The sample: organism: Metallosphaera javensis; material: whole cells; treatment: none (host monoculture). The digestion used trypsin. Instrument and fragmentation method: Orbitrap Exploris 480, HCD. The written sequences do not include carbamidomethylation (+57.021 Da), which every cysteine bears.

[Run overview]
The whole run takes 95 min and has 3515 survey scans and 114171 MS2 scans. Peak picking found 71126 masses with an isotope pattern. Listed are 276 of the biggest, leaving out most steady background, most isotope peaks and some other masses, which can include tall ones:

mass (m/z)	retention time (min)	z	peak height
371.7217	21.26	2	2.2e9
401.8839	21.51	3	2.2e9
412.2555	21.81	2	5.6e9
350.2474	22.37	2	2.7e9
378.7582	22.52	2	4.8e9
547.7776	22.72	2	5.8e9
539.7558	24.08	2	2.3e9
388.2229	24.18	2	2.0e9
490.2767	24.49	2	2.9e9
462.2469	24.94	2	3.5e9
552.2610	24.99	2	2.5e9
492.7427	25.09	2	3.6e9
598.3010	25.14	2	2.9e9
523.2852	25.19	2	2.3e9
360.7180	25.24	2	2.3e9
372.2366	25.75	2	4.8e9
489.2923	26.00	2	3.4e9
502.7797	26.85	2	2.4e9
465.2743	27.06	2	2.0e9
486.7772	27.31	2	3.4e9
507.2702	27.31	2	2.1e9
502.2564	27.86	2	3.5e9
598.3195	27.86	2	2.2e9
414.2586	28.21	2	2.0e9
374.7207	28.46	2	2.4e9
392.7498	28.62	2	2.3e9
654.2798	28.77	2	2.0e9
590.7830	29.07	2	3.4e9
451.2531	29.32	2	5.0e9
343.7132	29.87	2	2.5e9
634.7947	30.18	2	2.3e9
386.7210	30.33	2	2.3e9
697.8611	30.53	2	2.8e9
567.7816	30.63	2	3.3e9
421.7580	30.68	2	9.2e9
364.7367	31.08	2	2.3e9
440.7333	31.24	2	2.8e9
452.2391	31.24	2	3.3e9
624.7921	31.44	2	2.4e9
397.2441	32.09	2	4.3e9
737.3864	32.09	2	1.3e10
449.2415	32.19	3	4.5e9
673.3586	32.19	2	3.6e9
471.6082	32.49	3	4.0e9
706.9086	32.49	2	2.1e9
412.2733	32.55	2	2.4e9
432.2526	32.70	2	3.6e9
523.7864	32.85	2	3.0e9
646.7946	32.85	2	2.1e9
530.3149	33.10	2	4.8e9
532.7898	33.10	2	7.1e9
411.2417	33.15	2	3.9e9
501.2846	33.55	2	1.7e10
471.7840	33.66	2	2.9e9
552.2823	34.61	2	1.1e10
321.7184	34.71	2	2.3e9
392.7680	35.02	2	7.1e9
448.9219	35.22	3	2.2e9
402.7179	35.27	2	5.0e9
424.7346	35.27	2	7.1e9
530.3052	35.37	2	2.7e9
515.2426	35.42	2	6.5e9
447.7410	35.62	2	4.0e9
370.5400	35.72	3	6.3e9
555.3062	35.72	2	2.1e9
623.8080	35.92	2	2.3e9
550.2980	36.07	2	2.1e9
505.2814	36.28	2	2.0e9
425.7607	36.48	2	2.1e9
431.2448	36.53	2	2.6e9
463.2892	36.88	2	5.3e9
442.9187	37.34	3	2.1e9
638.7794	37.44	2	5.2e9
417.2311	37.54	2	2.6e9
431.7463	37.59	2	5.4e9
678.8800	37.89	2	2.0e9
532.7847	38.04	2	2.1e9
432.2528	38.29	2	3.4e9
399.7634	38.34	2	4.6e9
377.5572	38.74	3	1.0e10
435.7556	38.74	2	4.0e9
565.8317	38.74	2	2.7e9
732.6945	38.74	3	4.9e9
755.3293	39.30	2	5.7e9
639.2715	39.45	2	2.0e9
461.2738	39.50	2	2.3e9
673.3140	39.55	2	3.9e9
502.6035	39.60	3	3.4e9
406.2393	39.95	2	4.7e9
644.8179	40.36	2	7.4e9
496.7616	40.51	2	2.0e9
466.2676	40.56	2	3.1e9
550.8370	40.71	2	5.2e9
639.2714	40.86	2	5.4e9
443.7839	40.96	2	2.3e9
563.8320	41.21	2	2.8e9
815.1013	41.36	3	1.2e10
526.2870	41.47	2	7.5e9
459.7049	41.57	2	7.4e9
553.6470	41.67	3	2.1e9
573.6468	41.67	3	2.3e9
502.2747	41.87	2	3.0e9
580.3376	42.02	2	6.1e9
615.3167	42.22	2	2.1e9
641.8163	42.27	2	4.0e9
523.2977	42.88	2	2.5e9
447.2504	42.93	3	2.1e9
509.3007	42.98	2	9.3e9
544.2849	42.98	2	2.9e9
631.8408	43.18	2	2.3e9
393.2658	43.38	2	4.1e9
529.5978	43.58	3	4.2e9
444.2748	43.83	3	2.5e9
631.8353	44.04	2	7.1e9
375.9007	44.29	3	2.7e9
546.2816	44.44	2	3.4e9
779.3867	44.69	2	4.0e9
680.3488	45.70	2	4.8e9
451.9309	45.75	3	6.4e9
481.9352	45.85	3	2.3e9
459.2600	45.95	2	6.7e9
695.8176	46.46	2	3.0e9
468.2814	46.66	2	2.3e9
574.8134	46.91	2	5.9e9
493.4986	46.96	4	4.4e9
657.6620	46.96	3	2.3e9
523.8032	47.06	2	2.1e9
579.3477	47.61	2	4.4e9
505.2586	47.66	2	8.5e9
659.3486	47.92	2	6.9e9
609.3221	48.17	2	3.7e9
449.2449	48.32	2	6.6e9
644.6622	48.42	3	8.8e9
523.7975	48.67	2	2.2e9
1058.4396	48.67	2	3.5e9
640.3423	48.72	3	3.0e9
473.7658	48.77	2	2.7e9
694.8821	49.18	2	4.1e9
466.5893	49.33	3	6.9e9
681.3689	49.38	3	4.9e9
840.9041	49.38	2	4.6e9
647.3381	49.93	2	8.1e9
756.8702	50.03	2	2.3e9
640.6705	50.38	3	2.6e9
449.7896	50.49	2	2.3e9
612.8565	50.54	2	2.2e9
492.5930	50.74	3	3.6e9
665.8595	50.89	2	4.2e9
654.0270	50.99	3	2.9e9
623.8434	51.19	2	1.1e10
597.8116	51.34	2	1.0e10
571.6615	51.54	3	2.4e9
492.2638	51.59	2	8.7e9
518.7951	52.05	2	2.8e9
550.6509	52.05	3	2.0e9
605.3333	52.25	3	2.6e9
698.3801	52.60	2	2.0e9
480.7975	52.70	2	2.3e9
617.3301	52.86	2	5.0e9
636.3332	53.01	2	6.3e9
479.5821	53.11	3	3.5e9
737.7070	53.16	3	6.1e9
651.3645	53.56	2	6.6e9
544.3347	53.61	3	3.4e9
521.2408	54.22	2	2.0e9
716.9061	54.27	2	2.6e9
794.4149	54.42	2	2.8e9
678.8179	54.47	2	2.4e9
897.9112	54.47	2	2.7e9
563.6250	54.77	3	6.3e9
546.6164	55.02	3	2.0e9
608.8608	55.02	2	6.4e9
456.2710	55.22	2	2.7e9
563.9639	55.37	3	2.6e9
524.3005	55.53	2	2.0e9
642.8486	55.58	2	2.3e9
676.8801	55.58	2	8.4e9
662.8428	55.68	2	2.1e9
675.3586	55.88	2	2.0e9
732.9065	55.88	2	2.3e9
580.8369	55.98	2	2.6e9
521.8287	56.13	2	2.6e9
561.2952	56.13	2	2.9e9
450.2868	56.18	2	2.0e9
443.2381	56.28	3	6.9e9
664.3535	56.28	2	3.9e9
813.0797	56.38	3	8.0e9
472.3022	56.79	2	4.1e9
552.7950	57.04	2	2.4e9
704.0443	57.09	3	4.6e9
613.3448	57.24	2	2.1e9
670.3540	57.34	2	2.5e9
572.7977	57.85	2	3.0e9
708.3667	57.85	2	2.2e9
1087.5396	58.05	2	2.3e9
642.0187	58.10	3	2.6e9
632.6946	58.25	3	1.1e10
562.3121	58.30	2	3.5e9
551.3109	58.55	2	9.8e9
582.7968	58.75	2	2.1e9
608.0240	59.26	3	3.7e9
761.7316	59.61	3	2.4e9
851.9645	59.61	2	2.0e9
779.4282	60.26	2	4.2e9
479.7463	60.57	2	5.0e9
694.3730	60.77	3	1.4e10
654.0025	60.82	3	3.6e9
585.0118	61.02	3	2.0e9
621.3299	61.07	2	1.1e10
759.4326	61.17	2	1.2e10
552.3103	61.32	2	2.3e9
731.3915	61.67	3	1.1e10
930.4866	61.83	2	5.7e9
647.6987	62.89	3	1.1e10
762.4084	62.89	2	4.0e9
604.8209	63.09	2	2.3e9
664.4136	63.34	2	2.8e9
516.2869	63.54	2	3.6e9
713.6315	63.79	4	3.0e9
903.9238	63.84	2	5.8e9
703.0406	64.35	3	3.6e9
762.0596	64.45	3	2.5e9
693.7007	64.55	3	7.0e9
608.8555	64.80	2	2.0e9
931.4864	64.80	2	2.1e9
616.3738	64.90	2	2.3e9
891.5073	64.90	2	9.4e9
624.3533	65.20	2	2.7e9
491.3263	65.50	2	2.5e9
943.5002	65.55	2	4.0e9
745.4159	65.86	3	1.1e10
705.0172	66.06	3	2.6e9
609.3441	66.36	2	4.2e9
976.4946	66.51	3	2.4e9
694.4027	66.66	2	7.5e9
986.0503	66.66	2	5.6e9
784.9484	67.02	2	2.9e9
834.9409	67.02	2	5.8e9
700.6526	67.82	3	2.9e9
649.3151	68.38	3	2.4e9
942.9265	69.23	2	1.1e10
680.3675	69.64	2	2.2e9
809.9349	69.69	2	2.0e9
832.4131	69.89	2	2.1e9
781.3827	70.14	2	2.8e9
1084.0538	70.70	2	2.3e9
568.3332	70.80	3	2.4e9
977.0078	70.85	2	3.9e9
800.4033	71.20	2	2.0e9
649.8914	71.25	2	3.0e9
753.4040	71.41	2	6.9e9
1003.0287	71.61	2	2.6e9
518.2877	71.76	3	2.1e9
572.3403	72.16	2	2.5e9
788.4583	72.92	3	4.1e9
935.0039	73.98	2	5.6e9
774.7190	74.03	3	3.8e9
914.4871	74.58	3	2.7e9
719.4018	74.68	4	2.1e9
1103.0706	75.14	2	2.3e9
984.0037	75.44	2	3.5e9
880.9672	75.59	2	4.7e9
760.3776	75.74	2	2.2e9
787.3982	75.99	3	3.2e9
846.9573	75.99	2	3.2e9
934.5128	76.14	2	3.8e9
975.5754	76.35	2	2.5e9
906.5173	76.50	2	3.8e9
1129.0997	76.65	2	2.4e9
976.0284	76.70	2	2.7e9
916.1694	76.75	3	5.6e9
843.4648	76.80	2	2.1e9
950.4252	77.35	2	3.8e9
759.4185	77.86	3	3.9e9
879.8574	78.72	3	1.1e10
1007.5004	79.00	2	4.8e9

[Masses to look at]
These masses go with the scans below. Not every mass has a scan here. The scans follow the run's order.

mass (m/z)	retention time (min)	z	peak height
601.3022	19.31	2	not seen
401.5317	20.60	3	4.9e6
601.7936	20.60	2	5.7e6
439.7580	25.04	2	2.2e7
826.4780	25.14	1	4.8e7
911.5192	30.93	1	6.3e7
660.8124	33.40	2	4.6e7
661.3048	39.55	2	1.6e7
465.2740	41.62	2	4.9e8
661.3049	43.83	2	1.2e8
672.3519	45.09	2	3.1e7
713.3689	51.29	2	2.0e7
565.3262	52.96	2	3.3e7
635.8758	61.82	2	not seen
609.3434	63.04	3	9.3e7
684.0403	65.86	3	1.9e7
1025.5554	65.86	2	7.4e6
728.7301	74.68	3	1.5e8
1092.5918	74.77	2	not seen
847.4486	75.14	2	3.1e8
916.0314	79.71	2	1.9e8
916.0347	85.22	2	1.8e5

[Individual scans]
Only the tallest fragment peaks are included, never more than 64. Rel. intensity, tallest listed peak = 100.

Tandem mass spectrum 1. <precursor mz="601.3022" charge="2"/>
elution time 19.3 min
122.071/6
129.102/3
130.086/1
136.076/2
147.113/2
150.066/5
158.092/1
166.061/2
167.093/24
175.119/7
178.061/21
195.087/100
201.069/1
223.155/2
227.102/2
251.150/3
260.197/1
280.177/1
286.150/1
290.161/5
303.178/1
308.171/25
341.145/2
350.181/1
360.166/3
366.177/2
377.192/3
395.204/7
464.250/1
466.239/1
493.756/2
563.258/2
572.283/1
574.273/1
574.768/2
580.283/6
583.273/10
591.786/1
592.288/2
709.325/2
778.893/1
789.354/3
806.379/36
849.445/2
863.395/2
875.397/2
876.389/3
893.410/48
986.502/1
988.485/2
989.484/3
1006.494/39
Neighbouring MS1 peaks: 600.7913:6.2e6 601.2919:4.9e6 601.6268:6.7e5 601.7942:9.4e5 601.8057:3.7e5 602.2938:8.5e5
Top candidate: SQHNSALGPYK
P(correct): 90%
What each peak is: [(129.10, "y1-18"), (130.09, "y1-17"), (136.08, "imm Y"), (147.11, "y1"), (464.25, "y4"), (493.76, "y9^2+"), (849.45, "y8"), (875.40, "b9-17"), (986.50, "y9")]
Likely also present: GHLSPENYQR (2+, m/z 600.79): y1 175.12, b2 195.09, y2 303.18, b3 308.17, b4 395.20, y3 466.24, y4 580.28, y5 709.33, y6 806.38, y7 893.41, y8 1006.49

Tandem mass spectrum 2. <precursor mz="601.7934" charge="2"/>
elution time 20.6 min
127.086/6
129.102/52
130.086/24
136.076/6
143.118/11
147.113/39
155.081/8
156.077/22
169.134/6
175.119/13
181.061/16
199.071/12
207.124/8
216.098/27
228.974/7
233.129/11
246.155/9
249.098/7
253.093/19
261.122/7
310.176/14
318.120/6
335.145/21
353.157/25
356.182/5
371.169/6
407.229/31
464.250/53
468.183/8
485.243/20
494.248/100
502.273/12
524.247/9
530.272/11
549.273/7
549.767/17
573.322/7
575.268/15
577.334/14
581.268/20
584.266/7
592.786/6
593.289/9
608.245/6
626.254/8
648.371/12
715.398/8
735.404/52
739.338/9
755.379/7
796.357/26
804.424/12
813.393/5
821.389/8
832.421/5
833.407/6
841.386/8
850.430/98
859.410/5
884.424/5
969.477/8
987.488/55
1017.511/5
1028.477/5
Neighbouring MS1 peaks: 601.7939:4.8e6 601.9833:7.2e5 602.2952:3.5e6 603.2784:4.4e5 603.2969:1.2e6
Relative to scan 1, this peptide measures about 0.98 Da heavier. Shared peaks include that scan's y1 and y4. Shifted by that mass, divided by the ion's charge: scan 1's y8 to 850.43, y9 to 987.49, y9^2+ to 494.25.
Top candidate: SQHN(deam)SALGPYK
P(correct): 99%
What each peak is: [(127.09, "GP-28 internal"), (129.10, "y1-18"), (130.09, "y1-17"), (136.08, "imm Y"), (147.11, "y1"), (155.08, "GP internal"), (199.07, "b2-17"), (216.10, "b2"), (233.13, "PY-28 internal"), (253.09, "HN(deam) internal"), (261.12, "PY internal"), (310.18, "y2"), (335.15, "b3-18"), (353.16, "b3"), (407.23, "y3"), (464.25, "y4"), (468.18, "b4"), (485.24, "y9-18^2+"), (494.25, "y9^2+"), (549.27, "y10-18^2+"), (549.77, "y10-17^2+"), (577.33, "y5"), (592.79, "parent-18^2+"), (608.25, "b6-18"), (626.25, "b6"), (648.37, "y6"), (735.40, "y7"), (739.34, "b7"), (796.36, "b8"), (832.42, "y8-18"), (833.41, "y8-17"), (850.43, "y8"), (969.48, "y9-18"), (987.49, "y9")]

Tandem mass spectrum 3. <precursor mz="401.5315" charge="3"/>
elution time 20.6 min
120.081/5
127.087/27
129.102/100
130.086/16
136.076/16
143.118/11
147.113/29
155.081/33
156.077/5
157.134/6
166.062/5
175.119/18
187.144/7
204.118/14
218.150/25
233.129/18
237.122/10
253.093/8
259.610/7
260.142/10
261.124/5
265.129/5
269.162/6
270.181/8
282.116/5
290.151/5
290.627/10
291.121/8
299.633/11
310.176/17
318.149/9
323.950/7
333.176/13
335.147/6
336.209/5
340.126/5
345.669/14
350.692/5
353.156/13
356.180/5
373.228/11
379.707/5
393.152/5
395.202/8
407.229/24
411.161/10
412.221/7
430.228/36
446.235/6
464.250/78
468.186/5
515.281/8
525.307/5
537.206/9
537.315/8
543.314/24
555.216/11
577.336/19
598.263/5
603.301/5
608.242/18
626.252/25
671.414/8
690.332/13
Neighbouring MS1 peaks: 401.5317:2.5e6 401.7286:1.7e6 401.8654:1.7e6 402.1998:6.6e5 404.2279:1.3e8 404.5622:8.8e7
The same neutral mass as scan 2, in a different charge state and at about the same time. Shared peaks include scan 2's b3, b4, b6, y1, y2, y3, y4 and y5.
Top candidate: SQHN(deam)SALGPYK
P(correct): 95%
What each peak is: [(129.10, "y1-18"), (130.09, "y1-17"), (136.08, "imm Y"), (147.11, "y1"), (204.12, "y3^2+"), (310.18, "y2"), (335.15, "b3-18"), (340.13, "HN(deam)S internal"), (353.16, "b3"), (407.23, "y3"), (411.16, "HN(deam)SA internal"), (464.25, "y4"), (468.19, "b4"), (537.21, "b5-18"), (555.22, "b5"), (577.34, "y5"), (608.24, "b6-18"), (626.25, "b6")]

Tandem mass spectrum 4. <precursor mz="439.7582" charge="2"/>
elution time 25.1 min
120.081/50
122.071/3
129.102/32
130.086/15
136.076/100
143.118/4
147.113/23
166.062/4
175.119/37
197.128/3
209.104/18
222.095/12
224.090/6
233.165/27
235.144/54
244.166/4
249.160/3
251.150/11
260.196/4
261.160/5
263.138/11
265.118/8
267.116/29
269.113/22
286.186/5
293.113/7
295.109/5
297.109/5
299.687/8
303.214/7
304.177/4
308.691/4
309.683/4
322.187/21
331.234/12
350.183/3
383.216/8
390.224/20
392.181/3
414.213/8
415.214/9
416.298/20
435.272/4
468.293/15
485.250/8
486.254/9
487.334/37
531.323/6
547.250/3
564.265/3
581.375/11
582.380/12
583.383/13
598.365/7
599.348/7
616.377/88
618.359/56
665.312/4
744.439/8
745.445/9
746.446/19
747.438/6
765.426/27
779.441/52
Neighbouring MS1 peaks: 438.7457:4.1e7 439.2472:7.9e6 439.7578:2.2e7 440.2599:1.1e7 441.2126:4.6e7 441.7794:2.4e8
Top candidate: LFSDLKR
P(correct): 95%
What each peak is: [(120.08, "imm F"), (175.12, "y1"), (233.17, "a2"), (261.16, "b2"), (286.19, "y2-17"), (303.21, "y2"), (309.68, "y5^2+"), (383.22, "y6^2+"), (416.30, "y3"), (531.32, "y4"), (618.36, "y5"), (765.43, "y6")]

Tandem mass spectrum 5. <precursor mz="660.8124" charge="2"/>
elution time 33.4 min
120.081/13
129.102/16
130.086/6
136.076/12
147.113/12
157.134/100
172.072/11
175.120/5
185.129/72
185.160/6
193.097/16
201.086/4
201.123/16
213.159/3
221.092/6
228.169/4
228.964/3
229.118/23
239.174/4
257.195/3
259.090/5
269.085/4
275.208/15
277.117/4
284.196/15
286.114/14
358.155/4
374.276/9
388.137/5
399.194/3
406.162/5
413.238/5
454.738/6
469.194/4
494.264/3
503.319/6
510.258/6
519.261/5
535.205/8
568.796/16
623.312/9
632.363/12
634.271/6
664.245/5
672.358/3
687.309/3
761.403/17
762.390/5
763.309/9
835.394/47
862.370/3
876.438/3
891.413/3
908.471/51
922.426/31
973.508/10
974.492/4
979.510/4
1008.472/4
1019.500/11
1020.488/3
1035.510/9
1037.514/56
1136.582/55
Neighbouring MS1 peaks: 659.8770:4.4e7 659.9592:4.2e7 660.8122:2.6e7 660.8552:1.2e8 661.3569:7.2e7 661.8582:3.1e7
Top candidate: NGNLSPDEYVGR
P(correct): 99%
What each peak is: [(136.08, "imm Y"), (172.07, "b2"), (175.12, "y1"), (269.09, "b3-17"), (286.11, "b3"), (399.19, "b4"), (494.26, "y4"), (623.31, "y5"), (835.39, "y7"), (922.43, "y8"), (1035.51, "y9")]

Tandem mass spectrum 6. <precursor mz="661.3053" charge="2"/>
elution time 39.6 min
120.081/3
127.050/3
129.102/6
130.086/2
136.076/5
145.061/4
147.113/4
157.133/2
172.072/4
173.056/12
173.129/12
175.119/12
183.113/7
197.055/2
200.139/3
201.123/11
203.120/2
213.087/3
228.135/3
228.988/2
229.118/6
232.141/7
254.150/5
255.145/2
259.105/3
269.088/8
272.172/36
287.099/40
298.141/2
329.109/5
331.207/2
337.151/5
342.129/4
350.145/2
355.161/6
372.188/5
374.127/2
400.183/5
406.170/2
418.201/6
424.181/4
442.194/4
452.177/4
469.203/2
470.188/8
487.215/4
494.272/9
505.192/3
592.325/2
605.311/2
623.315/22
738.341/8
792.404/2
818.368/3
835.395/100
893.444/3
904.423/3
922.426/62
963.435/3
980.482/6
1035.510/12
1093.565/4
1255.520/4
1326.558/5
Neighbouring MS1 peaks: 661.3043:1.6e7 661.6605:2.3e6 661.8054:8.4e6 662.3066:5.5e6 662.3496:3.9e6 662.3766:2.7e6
Compared with scan 5, the neutral mass is about 0.99 Da heavier. Shared peaks include scan 5's y1, y4, y5, y7, y8 and y9. Moved by the same mass: scan 5's b2 to 173.06, b3 to 287.10, b4 to 400.18.
Top candidate: N(deam)GNLSPDEYVGR
P(correct): 90%
Competing matches: NGN(deam)LSPDEYVGR [5%]
Too few site-determining ions to place the modification firmly.
What each peak is (top candidate): [(136.08, "imm Y"), (145.06, "a2"), (172.07, "GN internal"), (173.06, "b2"), (173.13, "LS-28 internal"), (175.12, "y1"), (183.11, "LS-18 internal"), (200.14, "NL-28 internal"), (201.12, "LS internal"), (213.09, "PD internal"), (228.14, "NL internal"), (232.14, "y2"), (259.11, "a3"), (269.09, "b3-18"), (287.10, "b3"), (331.21, "y3"), (342.13, "PDE internal"), (372.19, "a4"), (400.18, "b4"), (418.20, "y7^2+"), (469.20, "b5-18"), (470.19, "b5-17"), (487.22, "b5"), (494.27, "y4"), (505.19, "PDEY internal"), (623.32, "y5"), (738.34, "y6"), (818.37, "y7-17"), (835.40, "y7"), (904.42, "y8-18"), (922.43, "y8"), (1035.51, "y9")]

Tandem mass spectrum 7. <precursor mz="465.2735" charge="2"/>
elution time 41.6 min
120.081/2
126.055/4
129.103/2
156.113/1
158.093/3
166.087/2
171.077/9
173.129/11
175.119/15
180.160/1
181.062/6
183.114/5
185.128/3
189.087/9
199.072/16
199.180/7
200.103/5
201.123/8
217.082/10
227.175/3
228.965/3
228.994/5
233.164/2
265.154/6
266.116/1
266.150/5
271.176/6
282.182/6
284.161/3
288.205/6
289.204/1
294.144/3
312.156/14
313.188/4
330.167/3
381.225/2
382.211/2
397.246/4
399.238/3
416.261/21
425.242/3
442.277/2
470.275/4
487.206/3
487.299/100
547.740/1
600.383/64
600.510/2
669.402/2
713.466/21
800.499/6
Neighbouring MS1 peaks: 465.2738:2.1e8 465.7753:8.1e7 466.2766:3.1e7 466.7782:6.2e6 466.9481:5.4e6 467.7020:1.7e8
Top candidate: ESLLAQIR
P(correct): 99%
What each peak is: [(158.09, "y1-17"), (173.13, "SL-28 internal"), (175.12, "y1"), (183.11, "SL-18 internal"), (185.13, "LA internal"), (189.09, "a2"), (199.07, "b2-18"), (199.18, "LL-28 internal"), (200.10, "AQ internal"), (201.12, "SL internal"), (217.08, "b2"), (227.18, "LL internal"), (271.18, "y2-17"), (288.21, "y2"), (312.16, "b3-18"), (313.19, "LAQ internal"), (330.17, "b3"), (399.24, "y3-17"), (416.26, "y3"), (425.24, "b4-18"), (470.28, "y4-17"), (487.30, "y4"), (600.38, "y5"), (713.47, "y6"), (800.50, "y7")]

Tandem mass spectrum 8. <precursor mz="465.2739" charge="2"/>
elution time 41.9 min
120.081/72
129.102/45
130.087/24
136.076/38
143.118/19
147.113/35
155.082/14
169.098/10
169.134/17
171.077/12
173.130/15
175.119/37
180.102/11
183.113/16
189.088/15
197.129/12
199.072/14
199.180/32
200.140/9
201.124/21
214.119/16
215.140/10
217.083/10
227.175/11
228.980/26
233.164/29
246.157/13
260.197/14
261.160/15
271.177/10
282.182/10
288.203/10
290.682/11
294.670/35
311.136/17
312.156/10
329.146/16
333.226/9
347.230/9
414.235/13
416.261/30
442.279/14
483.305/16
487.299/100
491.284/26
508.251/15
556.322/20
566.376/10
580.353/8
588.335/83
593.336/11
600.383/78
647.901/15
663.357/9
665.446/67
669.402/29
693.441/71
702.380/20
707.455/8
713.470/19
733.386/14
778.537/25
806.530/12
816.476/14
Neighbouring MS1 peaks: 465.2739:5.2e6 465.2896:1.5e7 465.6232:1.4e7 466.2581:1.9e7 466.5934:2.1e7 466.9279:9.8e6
Same precursor as scan 7 and at about the same time. Shared peaks include that scan's b2, y1, y2, y3, y4, y5 and y6.
Top candidate: ESLLAQIR
P(correct): 99%
What each peak is: [(175.12, "y1"), (189.09, "a2"), (199.07, "b2-18"), (217.08, "b2"), (271.18, "y2-17"), (288.20, "y2"), (312.16, "b3-18"), (416.26, "y3"), (487.30, "y4"), (600.38, "y5"), (713.47, "y6")]

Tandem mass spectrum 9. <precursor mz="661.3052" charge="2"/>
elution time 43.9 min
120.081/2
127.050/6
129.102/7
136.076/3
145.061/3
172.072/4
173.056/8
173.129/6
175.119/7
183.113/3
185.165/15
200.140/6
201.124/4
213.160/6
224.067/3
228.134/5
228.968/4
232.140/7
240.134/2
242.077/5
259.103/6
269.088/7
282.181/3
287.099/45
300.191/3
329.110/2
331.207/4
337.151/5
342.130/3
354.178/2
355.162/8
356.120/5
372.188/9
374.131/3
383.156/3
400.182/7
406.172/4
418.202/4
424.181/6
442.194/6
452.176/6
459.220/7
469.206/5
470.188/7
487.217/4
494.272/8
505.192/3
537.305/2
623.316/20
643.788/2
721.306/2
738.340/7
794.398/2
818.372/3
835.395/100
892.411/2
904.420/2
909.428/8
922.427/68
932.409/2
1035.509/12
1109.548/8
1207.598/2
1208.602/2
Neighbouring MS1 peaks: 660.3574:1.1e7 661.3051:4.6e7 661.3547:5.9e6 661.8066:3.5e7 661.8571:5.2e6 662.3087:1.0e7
Same precursor as scan 6, but 4 min later. Shared peaks include scan 6's y3, y4, y5, y6, y7, y7^2+, y8 and y9.
Top candidate: N(deam)GNLSPDEYVGR
P(correct): 80%
Competing matches: NGN(deam)LSPDEYVGR [15%]
Too few site-determining ions to place the modification firmly.
What each peak is (top candidate): [(136.08, "imm Y"), (145.06, "a2"), (172.07, "GN internal"), (173.06, "b2"), (173.13, "LS-28 internal"), (175.12, "y1"), (183.11, "LS-18 internal"), (200.14, "NL-28 internal"), (201.12, "LS internal"), (228.13, "NL internal"), (232.14, "y2"), (259.10, "a3"), (269.09, "b3-18"), (287.10, "b3"), (331.21, "y3"), (342.13, "PDE internal"), (372.19, "a4"), (383.16, "b4-17"), (400.18, "b4"), (418.20, "y7^2+"), (459.22, "a5"), (469.21, "b5-18"), (470.19, "b5-17"), (487.22, "b5"), (494.27, "y4"), (505.19, "PDEY internal"), (623.32, "y5"), (738.34, "y6"), (818.37, "y7-17"), (835.40, "y7"), (904.42, "y8-18"), (922.43, "y8"), (1035.51, "y9")]

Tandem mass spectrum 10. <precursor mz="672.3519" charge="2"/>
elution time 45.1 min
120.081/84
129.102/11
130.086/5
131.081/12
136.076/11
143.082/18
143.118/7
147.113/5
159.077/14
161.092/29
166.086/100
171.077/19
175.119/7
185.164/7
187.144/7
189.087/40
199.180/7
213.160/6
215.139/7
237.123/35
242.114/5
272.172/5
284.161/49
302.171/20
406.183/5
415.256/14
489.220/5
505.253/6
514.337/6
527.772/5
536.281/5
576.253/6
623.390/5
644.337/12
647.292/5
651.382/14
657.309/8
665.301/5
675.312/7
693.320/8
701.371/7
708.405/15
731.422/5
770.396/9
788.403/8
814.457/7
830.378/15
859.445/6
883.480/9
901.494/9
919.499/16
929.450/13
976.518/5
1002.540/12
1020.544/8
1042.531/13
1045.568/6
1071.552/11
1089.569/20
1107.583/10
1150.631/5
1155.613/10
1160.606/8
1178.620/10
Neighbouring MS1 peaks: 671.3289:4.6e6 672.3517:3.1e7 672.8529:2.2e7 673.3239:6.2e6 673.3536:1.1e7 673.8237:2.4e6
Top candidate: STLIVHGPNTSAF
P(correct): 99%
What each peak is: [(120.08, "imm F"), (131.08, "SA-28 internal"), (159.08, "SA internal"), (161.09, "a2"), (166.09, "y1"), (171.08, "b2-18"), (185.16, "IV-28 internal"), (187.14, "TL-28 internal"), (189.09, "b2"), (213.16, "IV internal"), (215.14, "TL internal"), (237.12, "y2"), (284.16, "b3-18"), (302.17, "b3"), (406.18, "HGPN internal"), (415.26, "b4"), (623.39, "a6"), (651.38, "b6"), (675.31, "y7-18"), (693.32, "y7"), (708.41, "b7"), (830.38, "y8"), (901.49, "b9-18"), (919.50, "b9"), (929.45, "y9"), (1002.54, "b10-18"), (1020.54, "b10"), (1042.53, "y10"), (1089.57, "b11-18"), (1107.58, "b11"), (1155.61, "y11"), (1160.61, "b12-18"), (1178.62, "b12")]

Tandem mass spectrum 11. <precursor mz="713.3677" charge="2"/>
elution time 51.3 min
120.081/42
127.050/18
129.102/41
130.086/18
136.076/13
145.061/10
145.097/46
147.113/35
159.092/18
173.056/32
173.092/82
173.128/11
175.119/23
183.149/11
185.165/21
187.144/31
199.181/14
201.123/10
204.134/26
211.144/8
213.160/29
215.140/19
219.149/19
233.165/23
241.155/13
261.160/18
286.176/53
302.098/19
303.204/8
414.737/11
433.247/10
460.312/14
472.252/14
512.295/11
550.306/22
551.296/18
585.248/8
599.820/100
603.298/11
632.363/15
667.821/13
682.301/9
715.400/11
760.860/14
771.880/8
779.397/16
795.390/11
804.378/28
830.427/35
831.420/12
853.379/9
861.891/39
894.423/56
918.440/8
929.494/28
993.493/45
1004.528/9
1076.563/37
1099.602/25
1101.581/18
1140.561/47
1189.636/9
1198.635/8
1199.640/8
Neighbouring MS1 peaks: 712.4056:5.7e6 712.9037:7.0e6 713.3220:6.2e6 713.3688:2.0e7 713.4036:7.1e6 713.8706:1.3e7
Top candidate: TAIFVDM(ox)GDTLVK
P(correct): 99%
What each peak is: [(120.08, "imm F"), (129.10, "y1-18"), (130.09, "y1-17"), (145.10, "a2"), (147.11, "y1"), (173.09, "b2"), (286.18, "b3"), (433.25, "b4"), (460.31, "y4"), (632.36, "y6"), (715.40, "y7-64"), (779.40, "y7"), (830.43, "y8-64"), (894.42, "y8"), (929.49, "y9-64"), (993.49, "y9"), (1076.56, "y10-64"), (1140.56, "y10")]

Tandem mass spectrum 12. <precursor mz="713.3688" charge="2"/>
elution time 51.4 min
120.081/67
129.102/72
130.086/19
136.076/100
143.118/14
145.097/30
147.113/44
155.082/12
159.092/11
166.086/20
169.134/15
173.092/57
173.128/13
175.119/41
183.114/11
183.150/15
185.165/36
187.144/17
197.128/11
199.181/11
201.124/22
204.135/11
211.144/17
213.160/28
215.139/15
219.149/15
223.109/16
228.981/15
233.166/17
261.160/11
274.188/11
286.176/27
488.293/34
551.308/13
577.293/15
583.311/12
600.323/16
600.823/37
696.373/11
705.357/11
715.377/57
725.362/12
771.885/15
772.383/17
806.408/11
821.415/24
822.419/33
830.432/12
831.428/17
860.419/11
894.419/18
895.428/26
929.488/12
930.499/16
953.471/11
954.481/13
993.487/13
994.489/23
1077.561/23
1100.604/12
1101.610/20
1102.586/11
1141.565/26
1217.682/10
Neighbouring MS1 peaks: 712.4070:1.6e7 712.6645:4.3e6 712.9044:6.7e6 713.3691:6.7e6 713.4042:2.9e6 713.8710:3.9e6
Same precursor as scan 11 and at about the same time. The peaks in common include scan 11's b2, b3, y1, y8 and y9.
Top candidate: TAIFVDM(ox)GDTLVK
P(correct): 80%
What each peak is: [(120.08, "imm F"), (129.10, "y1-18"), (130.09, "y1-17"), (145.10, "a2"), (147.11, "y1"), (155.08, "b2-18"), (173.09, "b2"), (286.18, "b3"), (894.42, "y8"), (929.49, "y9-64"), (993.49, "y9")]

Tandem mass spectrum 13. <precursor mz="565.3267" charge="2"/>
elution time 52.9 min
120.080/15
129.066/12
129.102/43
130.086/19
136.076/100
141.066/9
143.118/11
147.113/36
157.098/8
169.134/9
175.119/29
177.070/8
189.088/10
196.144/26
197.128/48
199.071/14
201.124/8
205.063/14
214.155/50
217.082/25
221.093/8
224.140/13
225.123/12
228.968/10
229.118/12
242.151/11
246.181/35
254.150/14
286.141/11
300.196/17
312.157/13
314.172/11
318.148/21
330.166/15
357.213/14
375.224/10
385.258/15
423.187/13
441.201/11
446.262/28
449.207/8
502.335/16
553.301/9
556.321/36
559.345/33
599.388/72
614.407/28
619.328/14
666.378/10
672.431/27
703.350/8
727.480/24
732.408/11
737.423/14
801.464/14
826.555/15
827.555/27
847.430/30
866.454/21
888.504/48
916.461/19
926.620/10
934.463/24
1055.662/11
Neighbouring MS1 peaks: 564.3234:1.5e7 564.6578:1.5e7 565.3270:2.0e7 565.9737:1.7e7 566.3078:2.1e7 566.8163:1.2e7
Top candidate: QLSELLAEVK
P(correct): 99%
What each peak is: [(129.10, "y1-18"), (130.09, "y1-17"), (147.11, "y1"), (214.16, "a2"), (224.14, "b2-18"), (225.12, "b2-17"), (242.15, "b2"), (246.18, "y2"), (312.16, "b3-17"), (314.17, "LAE internal"), (330.17, "LSE internal"), (357.21, "y3-18"), (375.22, "y3"), (441.20, "b4-17"), (446.26, "y4"), (553.30, "b5-18"), (556.32, "parent-18^2+"), (559.35, "y5"), (666.38, "b6-18"), (672.43, "y6"), (737.42, "b7-18"), (866.45, "b8-18"), (888.50, "y8")]
Likely also present: M(ox)GIYGVEVVITKPLR (3+, m/z 564.32): y1 175.12, b2 205.06, b3 318.15, y3 385.26, y6 727.48, y7 826.56

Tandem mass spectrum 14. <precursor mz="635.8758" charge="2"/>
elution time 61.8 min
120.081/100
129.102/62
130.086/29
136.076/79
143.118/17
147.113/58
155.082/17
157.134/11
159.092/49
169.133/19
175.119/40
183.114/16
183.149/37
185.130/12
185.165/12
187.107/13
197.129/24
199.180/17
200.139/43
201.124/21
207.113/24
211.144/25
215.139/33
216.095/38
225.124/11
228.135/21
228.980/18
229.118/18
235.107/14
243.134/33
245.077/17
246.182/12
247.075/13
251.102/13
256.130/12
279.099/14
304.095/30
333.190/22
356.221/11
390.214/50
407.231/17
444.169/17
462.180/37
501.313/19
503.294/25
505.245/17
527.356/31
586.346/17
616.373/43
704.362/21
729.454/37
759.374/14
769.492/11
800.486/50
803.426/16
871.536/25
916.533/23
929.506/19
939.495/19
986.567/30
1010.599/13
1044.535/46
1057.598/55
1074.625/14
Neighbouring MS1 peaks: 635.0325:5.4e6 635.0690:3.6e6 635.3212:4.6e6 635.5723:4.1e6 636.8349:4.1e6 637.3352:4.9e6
Top candidate: VPGTFEIPLAVK
P(correct): 99%
What each peak is: [(120.08, "imm F"), (129.10, "y1-18"), (130.09, "y1-17"), (147.11, "y1"), (169.13, "a2"), (197.13, "b2"), (246.18, "y2"), (256.13, "PGT internal"), (527.36, "y5"), (586.35, "y11^2+"), (769.49, "y7"), (1057.60, "y10-17"), (1074.63, "y10")]

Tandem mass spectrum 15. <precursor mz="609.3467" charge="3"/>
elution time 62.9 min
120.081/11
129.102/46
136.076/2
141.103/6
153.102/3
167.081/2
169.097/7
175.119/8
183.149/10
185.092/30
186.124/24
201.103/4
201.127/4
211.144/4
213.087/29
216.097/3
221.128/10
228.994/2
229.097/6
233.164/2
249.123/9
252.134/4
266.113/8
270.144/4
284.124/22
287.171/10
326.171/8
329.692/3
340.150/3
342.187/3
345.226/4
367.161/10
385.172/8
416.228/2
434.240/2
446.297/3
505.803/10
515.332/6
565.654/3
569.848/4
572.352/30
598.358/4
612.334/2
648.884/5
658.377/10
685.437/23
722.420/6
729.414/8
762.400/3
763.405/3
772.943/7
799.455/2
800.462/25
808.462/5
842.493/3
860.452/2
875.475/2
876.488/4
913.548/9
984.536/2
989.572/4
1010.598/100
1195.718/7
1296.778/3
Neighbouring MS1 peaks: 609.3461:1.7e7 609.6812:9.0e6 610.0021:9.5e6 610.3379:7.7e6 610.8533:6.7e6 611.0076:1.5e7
Top candidate: EKVLDLASQIAPDLSVK
P(correct): 90%
What each peak is: [(129.10, "y1-18"), (329.69, "y6^2+"), (446.30, "y4"), (658.38, "y6"), (729.41, "y7"), (842.49, "y8"), (984.54, "b9")]

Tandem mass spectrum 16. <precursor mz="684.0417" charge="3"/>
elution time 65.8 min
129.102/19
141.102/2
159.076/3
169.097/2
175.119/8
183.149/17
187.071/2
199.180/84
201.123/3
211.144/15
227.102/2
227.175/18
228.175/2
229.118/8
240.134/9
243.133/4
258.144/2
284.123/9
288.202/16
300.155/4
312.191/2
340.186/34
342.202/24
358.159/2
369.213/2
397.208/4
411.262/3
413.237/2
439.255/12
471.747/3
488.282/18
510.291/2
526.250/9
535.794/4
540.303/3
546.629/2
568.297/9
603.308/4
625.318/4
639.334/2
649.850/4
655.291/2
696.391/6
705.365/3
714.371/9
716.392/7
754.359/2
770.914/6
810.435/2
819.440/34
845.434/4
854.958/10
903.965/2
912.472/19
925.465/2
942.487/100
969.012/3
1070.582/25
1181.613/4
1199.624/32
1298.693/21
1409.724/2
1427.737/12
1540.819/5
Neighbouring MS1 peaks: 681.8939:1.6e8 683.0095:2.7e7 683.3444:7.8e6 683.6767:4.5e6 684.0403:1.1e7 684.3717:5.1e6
Top candidate: LIDAPLEVEKPELDAEIR
P(correct): 99%
What each peak is: [(141.10, "AP-28 internal"), (159.08, "DA-28 internal"), (169.10, "AP internal"), (175.12, "y1"), (183.15, "PL-28 internal"), (187.07, "DA internal"), (199.18, "a2"), (201.12, "ID-28 internal"), (211.14, "PL internal"), (227.10, "PE internal"), (227.18, "b2"), (229.12, "ID internal"), (240.13, "EK-18 internal"), (243.13, "LE internal"), (258.14, "EK internal"), (284.12, "DAP internal"), (288.20, "y2"), (300.16, "IDA internal"), (340.19, "PLE internal"), (342.20, "b3"), (358.16, "EVE internal"), (397.21, "IDAP internal"), (413.24, "b4"), (439.26, "PLEV internal"), (471.75, "y8^2+"), (488.28, "y4"), (510.29, "b5"), (526.25, "PELDA internal"), (535.79, "y9^2+"), (568.30, "PLEVE internal"), (603.31, "y5"), (649.85, "y11^2+"), (655.29, "PELDAE internal"), (696.39, "PLEVEK internal"), (705.37, "y12-18^2+"), (714.37, "y12^2+"), (716.39, "y6"), (770.91, "y13^2+"), (810.44, "y14-18^2+"), (819.44, "y14^2+"), (845.43, "y7"), (854.96, "y15^2+"), (903.97, "y16-17^2+"), (912.47, "y16^2+"), (925.47, "y8-17"), (942.49, "y8"), (969.01, "y17^2+"), (1070.58, "y9"), (1181.61, "y10-18"), (1199.62, "y10"), (1298.69, "y11"), (1409.72, "y12-18"), (1427.74, "y12"), (1540.82, "y13")]

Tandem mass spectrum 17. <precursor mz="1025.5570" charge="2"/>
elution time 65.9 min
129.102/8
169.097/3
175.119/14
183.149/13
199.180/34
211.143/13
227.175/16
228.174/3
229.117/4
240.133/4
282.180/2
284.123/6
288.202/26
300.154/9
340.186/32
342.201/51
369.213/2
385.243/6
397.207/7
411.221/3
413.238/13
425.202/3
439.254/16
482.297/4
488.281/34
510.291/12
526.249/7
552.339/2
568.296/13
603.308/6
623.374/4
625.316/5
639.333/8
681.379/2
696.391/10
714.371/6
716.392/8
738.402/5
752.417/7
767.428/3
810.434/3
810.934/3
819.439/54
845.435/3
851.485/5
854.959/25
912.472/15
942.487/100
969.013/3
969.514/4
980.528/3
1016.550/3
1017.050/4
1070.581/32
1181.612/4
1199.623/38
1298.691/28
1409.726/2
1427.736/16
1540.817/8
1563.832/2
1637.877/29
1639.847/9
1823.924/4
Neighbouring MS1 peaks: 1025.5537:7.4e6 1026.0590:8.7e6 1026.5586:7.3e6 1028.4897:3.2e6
The same neutral mass as scan 16, at another charge and at about the same time. Recurring here: scan 16's y11, y12, y12^2+, y13, y14^2+, y15^2+, y16^2+ and y17^2+.
Top candidate: LIDAPLEVEKPELDAEIR
P(correct): 99%
What each peak is: [(169.10, "AP internal"), (175.12, "y1"), (183.15, "PL-28 internal"), (199.18, "a2"), (211.14, "PL internal"), (227.18, "b2"), (229.12, "ID internal"), (282.18, "APL internal"), (284.12, "DAP internal"), (288.20, "y2"), (300.15, "IDA internal"), (340.19, "PLE internal"), (342.20, "b3"), (385.24, "a4"), (397.21, "IDAP internal"), (411.22, "APLE internal"), (413.24, "b4"), (439.25, "PLEV internal"), (482.30, "a5"), (488.28, "y4"), (510.29, "b5"), (526.25, "PELDA internal"), (568.30, "PLEVE internal"), (603.31, "y5"), (623.37, "b6"), (696.39, "PLEVEK internal"), (714.37, "y12^2+"), (716.39, "y6"), (752.42, "b7"), (810.43, "y14-18^2+"), (810.93, "y14-18^2+ isotope"), (819.44, "y14^2+"), (845.44, "y7"), (851.49, "b8"), (854.96, "y15^2+"), (912.47, "y16^2+"), (942.49, "y8"), (969.01, "y17^2+"), (969.51, "y17^2+ isotope"), (980.53, "b9"), (1016.55, "parent-18^2+"), (1017.05, "parent-17^2+"), (1070.58, "y9"), (1181.61, "y10-18"), (1199.62, "y10"), (1298.69, "y11"), (1409.73, "y12-18"), (1427.74, "y12"), (1540.82, "y13"), (1637.88, "y14"), (1823.92, "y16")]

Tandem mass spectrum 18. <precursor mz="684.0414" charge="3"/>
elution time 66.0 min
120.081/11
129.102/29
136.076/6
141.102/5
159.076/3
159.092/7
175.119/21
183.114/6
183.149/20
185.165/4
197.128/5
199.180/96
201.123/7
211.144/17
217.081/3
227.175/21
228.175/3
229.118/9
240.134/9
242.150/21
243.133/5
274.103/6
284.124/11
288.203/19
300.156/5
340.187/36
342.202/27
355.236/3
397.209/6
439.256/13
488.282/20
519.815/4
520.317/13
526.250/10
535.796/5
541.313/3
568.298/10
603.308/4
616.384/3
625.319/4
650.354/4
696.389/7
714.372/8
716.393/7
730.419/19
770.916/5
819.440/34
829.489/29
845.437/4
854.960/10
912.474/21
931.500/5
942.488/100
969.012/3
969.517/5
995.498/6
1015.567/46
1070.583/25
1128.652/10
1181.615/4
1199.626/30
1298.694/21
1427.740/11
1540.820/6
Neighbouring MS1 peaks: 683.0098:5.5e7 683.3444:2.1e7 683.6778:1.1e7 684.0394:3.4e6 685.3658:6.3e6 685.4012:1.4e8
Same precursor as scan 16 and at about the same time. Recurring here: that scan's y12, y12^2+, y13, y13^2+, y14^2+, y15^2+, y16^2+ and y17^2+.
Top candidate: LIDAPLEVEKPELDAEIR
P(correct): 99%
What each peak is: [(175.12, "y1"), (183.15, "PL-28 internal"), (199.18, "a2"), (201.12, "ID-28 internal"), (211.14, "PL internal"), (227.18, "b2"), (229.12, "ID internal"), (243.13, "LE internal"), (284.12, "DAP internal"), (288.20, "y2"), (300.16, "IDA internal"), (340.19, "PLE internal"), (342.20, "b3"), (397.21, "IDAP internal"), (439.26, "PLEV internal"), (488.28, "y4"), (526.25, "PELDA internal"), (535.80, "y9^2+"), (568.30, "PLEVE internal"), (603.31, "y5"), (696.39, "PLEVEK internal"), (714.37, "y12^2+"), (716.39, "y6"), (770.92, "y13^2+"), (819.44, "y14^2+"), (845.44, "y7"), (854.96, "y15^2+"), (912.47, "y16^2+"), (942.49, "y8"), (969.01, "y17^2+"), (969.52, "y17^2+ isotope"), (1070.58, "y9"), (1181.62, "y10-18"), (1199.63, "y10"), (1298.69, "y11"), (1427.74, "y12"), (1540.82, "y13")]

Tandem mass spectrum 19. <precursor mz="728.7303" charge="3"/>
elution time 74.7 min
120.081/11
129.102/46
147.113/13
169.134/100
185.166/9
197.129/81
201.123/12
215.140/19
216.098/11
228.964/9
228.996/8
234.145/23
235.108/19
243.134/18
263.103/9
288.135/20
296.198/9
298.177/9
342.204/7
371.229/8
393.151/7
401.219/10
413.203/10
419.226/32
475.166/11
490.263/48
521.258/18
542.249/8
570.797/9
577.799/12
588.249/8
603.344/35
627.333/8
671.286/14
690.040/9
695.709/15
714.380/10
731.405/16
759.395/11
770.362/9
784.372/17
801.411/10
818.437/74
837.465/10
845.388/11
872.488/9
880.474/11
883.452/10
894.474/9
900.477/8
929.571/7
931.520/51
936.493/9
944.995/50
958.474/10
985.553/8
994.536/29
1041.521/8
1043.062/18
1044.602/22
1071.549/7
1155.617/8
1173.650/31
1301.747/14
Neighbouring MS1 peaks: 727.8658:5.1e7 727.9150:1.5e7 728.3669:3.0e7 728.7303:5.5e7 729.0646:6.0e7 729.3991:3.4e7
Top candidate: VPVTDEELKEILSQIAGQSK
P(correct): 99%
What each peak is: [(129.10, "y1-18"), (147.11, "y1"), (169.13, "a2"), (197.13, "b2"), (201.12, "VT internal"), (215.14, "EL-28 internal"), (216.10, "SQ internal"), (234.15, "y2"), (243.13, "EL internal"), (296.20, "b3"), (298.18, "PVT internal"), (371.23, "ELK internal"), (401.22, "y4-18"), (413.20, "PVTD internal"), (419.23, "y4"), (475.17, "TDEE internal"), (490.26, "y5"), (542.25, "PVTDE internal"), (570.80, "b10^2+"), (603.34, "y6"), (627.33, "b11^2+"), (671.29, "PVTDEE internal"), (695.71, "y19^3+"), (714.38, "y7-17"), (731.41, "y7"), (770.36, "b7"), (801.41, "y8-17"), (818.44, "y8"), (883.45, "b8"), (894.47, "y16^2+"), (931.52, "y9"), (936.49, "y17-17^2+"), (945.00, "y17^2+"), (994.54, "y18^2+"), (1043.06, "y19^2+"), (1044.60, "y10"), (1173.65, "y11"), (1301.75, "y12")]

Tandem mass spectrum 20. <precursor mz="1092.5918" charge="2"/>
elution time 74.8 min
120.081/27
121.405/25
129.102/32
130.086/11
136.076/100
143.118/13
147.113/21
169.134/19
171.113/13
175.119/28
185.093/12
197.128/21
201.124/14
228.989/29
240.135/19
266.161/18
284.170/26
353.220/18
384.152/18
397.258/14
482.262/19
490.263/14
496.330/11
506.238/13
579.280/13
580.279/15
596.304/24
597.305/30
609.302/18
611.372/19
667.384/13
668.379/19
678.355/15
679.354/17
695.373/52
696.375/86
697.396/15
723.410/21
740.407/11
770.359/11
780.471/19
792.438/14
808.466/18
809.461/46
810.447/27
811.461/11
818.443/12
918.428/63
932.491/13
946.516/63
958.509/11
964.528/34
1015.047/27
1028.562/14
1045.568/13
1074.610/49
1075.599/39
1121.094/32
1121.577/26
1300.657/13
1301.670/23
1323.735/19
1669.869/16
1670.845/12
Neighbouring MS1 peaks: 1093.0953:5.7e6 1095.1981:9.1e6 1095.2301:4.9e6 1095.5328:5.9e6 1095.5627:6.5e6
Same neutral mass as scan 19, at another charge and at about the same time. The peaks in common include that scan's b2, b7, y1, y5 and y8.
Top candidate: VPVTDEELKEILSQIAGQSK
P(correct): 90%
What each peak is: [(129.10, "y1-18"), (130.09, "y1-17"), (147.11, "y1"), (169.13, "a2"), (197.13, "b2"), (490.26, "y5"), (770.36, "b7"), (818.44, "y8")]

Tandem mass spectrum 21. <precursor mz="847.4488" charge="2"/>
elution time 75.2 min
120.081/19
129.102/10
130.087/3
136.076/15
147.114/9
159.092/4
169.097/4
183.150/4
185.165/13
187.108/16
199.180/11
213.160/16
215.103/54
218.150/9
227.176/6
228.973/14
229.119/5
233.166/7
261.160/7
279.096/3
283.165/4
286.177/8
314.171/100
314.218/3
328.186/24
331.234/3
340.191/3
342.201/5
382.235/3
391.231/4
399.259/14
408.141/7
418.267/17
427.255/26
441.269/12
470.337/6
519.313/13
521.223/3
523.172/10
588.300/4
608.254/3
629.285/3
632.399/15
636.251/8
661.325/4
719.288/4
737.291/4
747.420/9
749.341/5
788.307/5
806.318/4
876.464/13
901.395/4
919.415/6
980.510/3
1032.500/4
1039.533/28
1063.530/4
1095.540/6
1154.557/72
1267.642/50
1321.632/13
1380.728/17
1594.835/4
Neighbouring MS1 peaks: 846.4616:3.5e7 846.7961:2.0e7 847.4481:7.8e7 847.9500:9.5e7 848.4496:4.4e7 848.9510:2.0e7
Top candidate: VDVLIDYEDLTSLAK
P(correct): 99%
What each peak is: [(129.10, "y1-18"), (130.09, "y1-17"), (136.08, "imm Y"), (147.11, "y1"), (185.17, "VL-28 internal"), (187.11, "a2"), (199.18, "LI-28 internal"), (213.16, "VL internal"), (215.10, "b2"), (218.15, "y2"), (227.18, "LI internal"), (229.12, "ID internal"), (279.10, "DY internal"), (286.18, "a3"), (314.17, "b3"), (328.19, "DVL internal"), (331.23, "y3"), (342.20, "LID internal"), (399.26, "a4"), (408.14, "DYE internal"), (418.27, "y4"), (427.26, "b4"), (441.27, "DVLI internal"), (519.31, "y5"), (521.22, "IDYE internal"), (632.40, "y6"), (747.42, "y7"), (876.46, "y8"), (1039.53, "y9"), (1154.56, "y10"), (1267.64, "y11"), (1380.73, "y12"), (1594.84, "y14")]

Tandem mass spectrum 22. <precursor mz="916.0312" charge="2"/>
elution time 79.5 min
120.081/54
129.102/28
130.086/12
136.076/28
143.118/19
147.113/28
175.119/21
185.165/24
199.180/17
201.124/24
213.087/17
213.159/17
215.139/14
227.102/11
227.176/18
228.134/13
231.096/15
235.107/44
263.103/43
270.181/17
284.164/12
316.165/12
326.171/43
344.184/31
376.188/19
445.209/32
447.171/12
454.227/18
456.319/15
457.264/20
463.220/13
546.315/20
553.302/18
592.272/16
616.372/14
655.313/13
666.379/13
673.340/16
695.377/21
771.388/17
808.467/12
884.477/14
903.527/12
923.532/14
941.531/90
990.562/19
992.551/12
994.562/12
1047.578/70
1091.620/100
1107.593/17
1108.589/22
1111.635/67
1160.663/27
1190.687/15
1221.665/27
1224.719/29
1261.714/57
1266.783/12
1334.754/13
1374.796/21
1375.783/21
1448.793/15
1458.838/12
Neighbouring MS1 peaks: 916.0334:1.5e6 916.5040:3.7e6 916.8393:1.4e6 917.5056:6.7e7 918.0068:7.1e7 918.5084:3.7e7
Top candidate: ETLLITLGSATSLGVVTR
P(correct): 99%
What each peak is: [(175.12, "y1"), (213.09, "b2-18"), (231.10, "b2"), (270.18, "LGV internal"), (326.17, "b3-18"), (344.18, "b3"), (457.26, "b4"), (903.53, "y9"), (990.56, "y10"), (1047.58, "y11"), (1160.66, "y12"), (1261.71, "y13"), (1374.80, "y14")]

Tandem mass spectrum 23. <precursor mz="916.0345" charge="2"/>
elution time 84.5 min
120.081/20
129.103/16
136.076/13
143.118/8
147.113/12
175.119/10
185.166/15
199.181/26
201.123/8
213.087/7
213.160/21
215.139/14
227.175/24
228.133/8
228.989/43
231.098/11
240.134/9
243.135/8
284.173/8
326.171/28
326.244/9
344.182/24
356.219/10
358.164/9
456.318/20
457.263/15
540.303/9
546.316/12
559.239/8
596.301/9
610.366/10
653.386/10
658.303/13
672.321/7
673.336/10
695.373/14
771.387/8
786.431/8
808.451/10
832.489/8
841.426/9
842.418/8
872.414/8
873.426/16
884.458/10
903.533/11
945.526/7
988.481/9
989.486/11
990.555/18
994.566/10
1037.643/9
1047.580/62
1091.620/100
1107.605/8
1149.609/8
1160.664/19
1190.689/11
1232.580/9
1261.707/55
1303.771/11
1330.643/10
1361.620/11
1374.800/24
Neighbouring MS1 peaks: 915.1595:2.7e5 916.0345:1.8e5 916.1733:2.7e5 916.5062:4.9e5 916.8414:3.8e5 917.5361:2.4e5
The same precursor as scan 22, but 5 min later. The peaks in common include that scan's b4, y1, y9, y10, y11, y12, y13 and y14.
Top candidate: ETLLITLGSATSLGVVTR
P(correct): 99%
What each peak is: [(175.12, "y1"), (213.09, "b2-18"), (231.10, "b2"), (326.17, "b3-18"), (344.18, "b3"), (457.26, "b4"), (653.39, "b6-18"), (832.49, "y8"), (903.53, "y9"), (990.56, "y10"), (1047.58, "y11"), (1160.66, "y12"), (1261.71, "y13"), (1374.80, "y14")]

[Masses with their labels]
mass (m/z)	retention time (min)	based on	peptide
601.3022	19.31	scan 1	SQHNSALGPYK
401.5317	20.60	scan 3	SQHN(deam)SALGPYK
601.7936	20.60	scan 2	SQHN(deam)SALGPYK
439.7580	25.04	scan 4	LFSDLKR
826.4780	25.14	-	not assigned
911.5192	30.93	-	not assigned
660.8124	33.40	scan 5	NGNLSPDEYVGR
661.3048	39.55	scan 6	N(deam)GNLSPDEYVGR (site uncertain)
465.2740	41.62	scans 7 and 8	ESLLAQIR
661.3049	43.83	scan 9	N(deam)GNLSPDEYVGR (site uncertain)
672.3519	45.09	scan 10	STLIVHGPNTSAF
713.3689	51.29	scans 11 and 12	TAIFVDM(ox)GDTLVK
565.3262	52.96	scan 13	QLSELLAEVK
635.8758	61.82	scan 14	VPGTFEIPLAVK
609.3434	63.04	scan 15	EKVLDLASQIAPDLSVK
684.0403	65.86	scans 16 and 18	LIDAPLEVEKPELDAEIR
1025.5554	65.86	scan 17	LIDAPLEVEKPELDAEIR
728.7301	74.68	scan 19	VPVTDEELKEILSQIAGQSK
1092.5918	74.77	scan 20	VPVTDEELKEILSQIAGQSK
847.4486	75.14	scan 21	VDVLIDYEDLTSLAK
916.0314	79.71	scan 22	ETLLITLGSATSLGVVTR
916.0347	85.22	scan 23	ETLLITLGSATSLGVVTR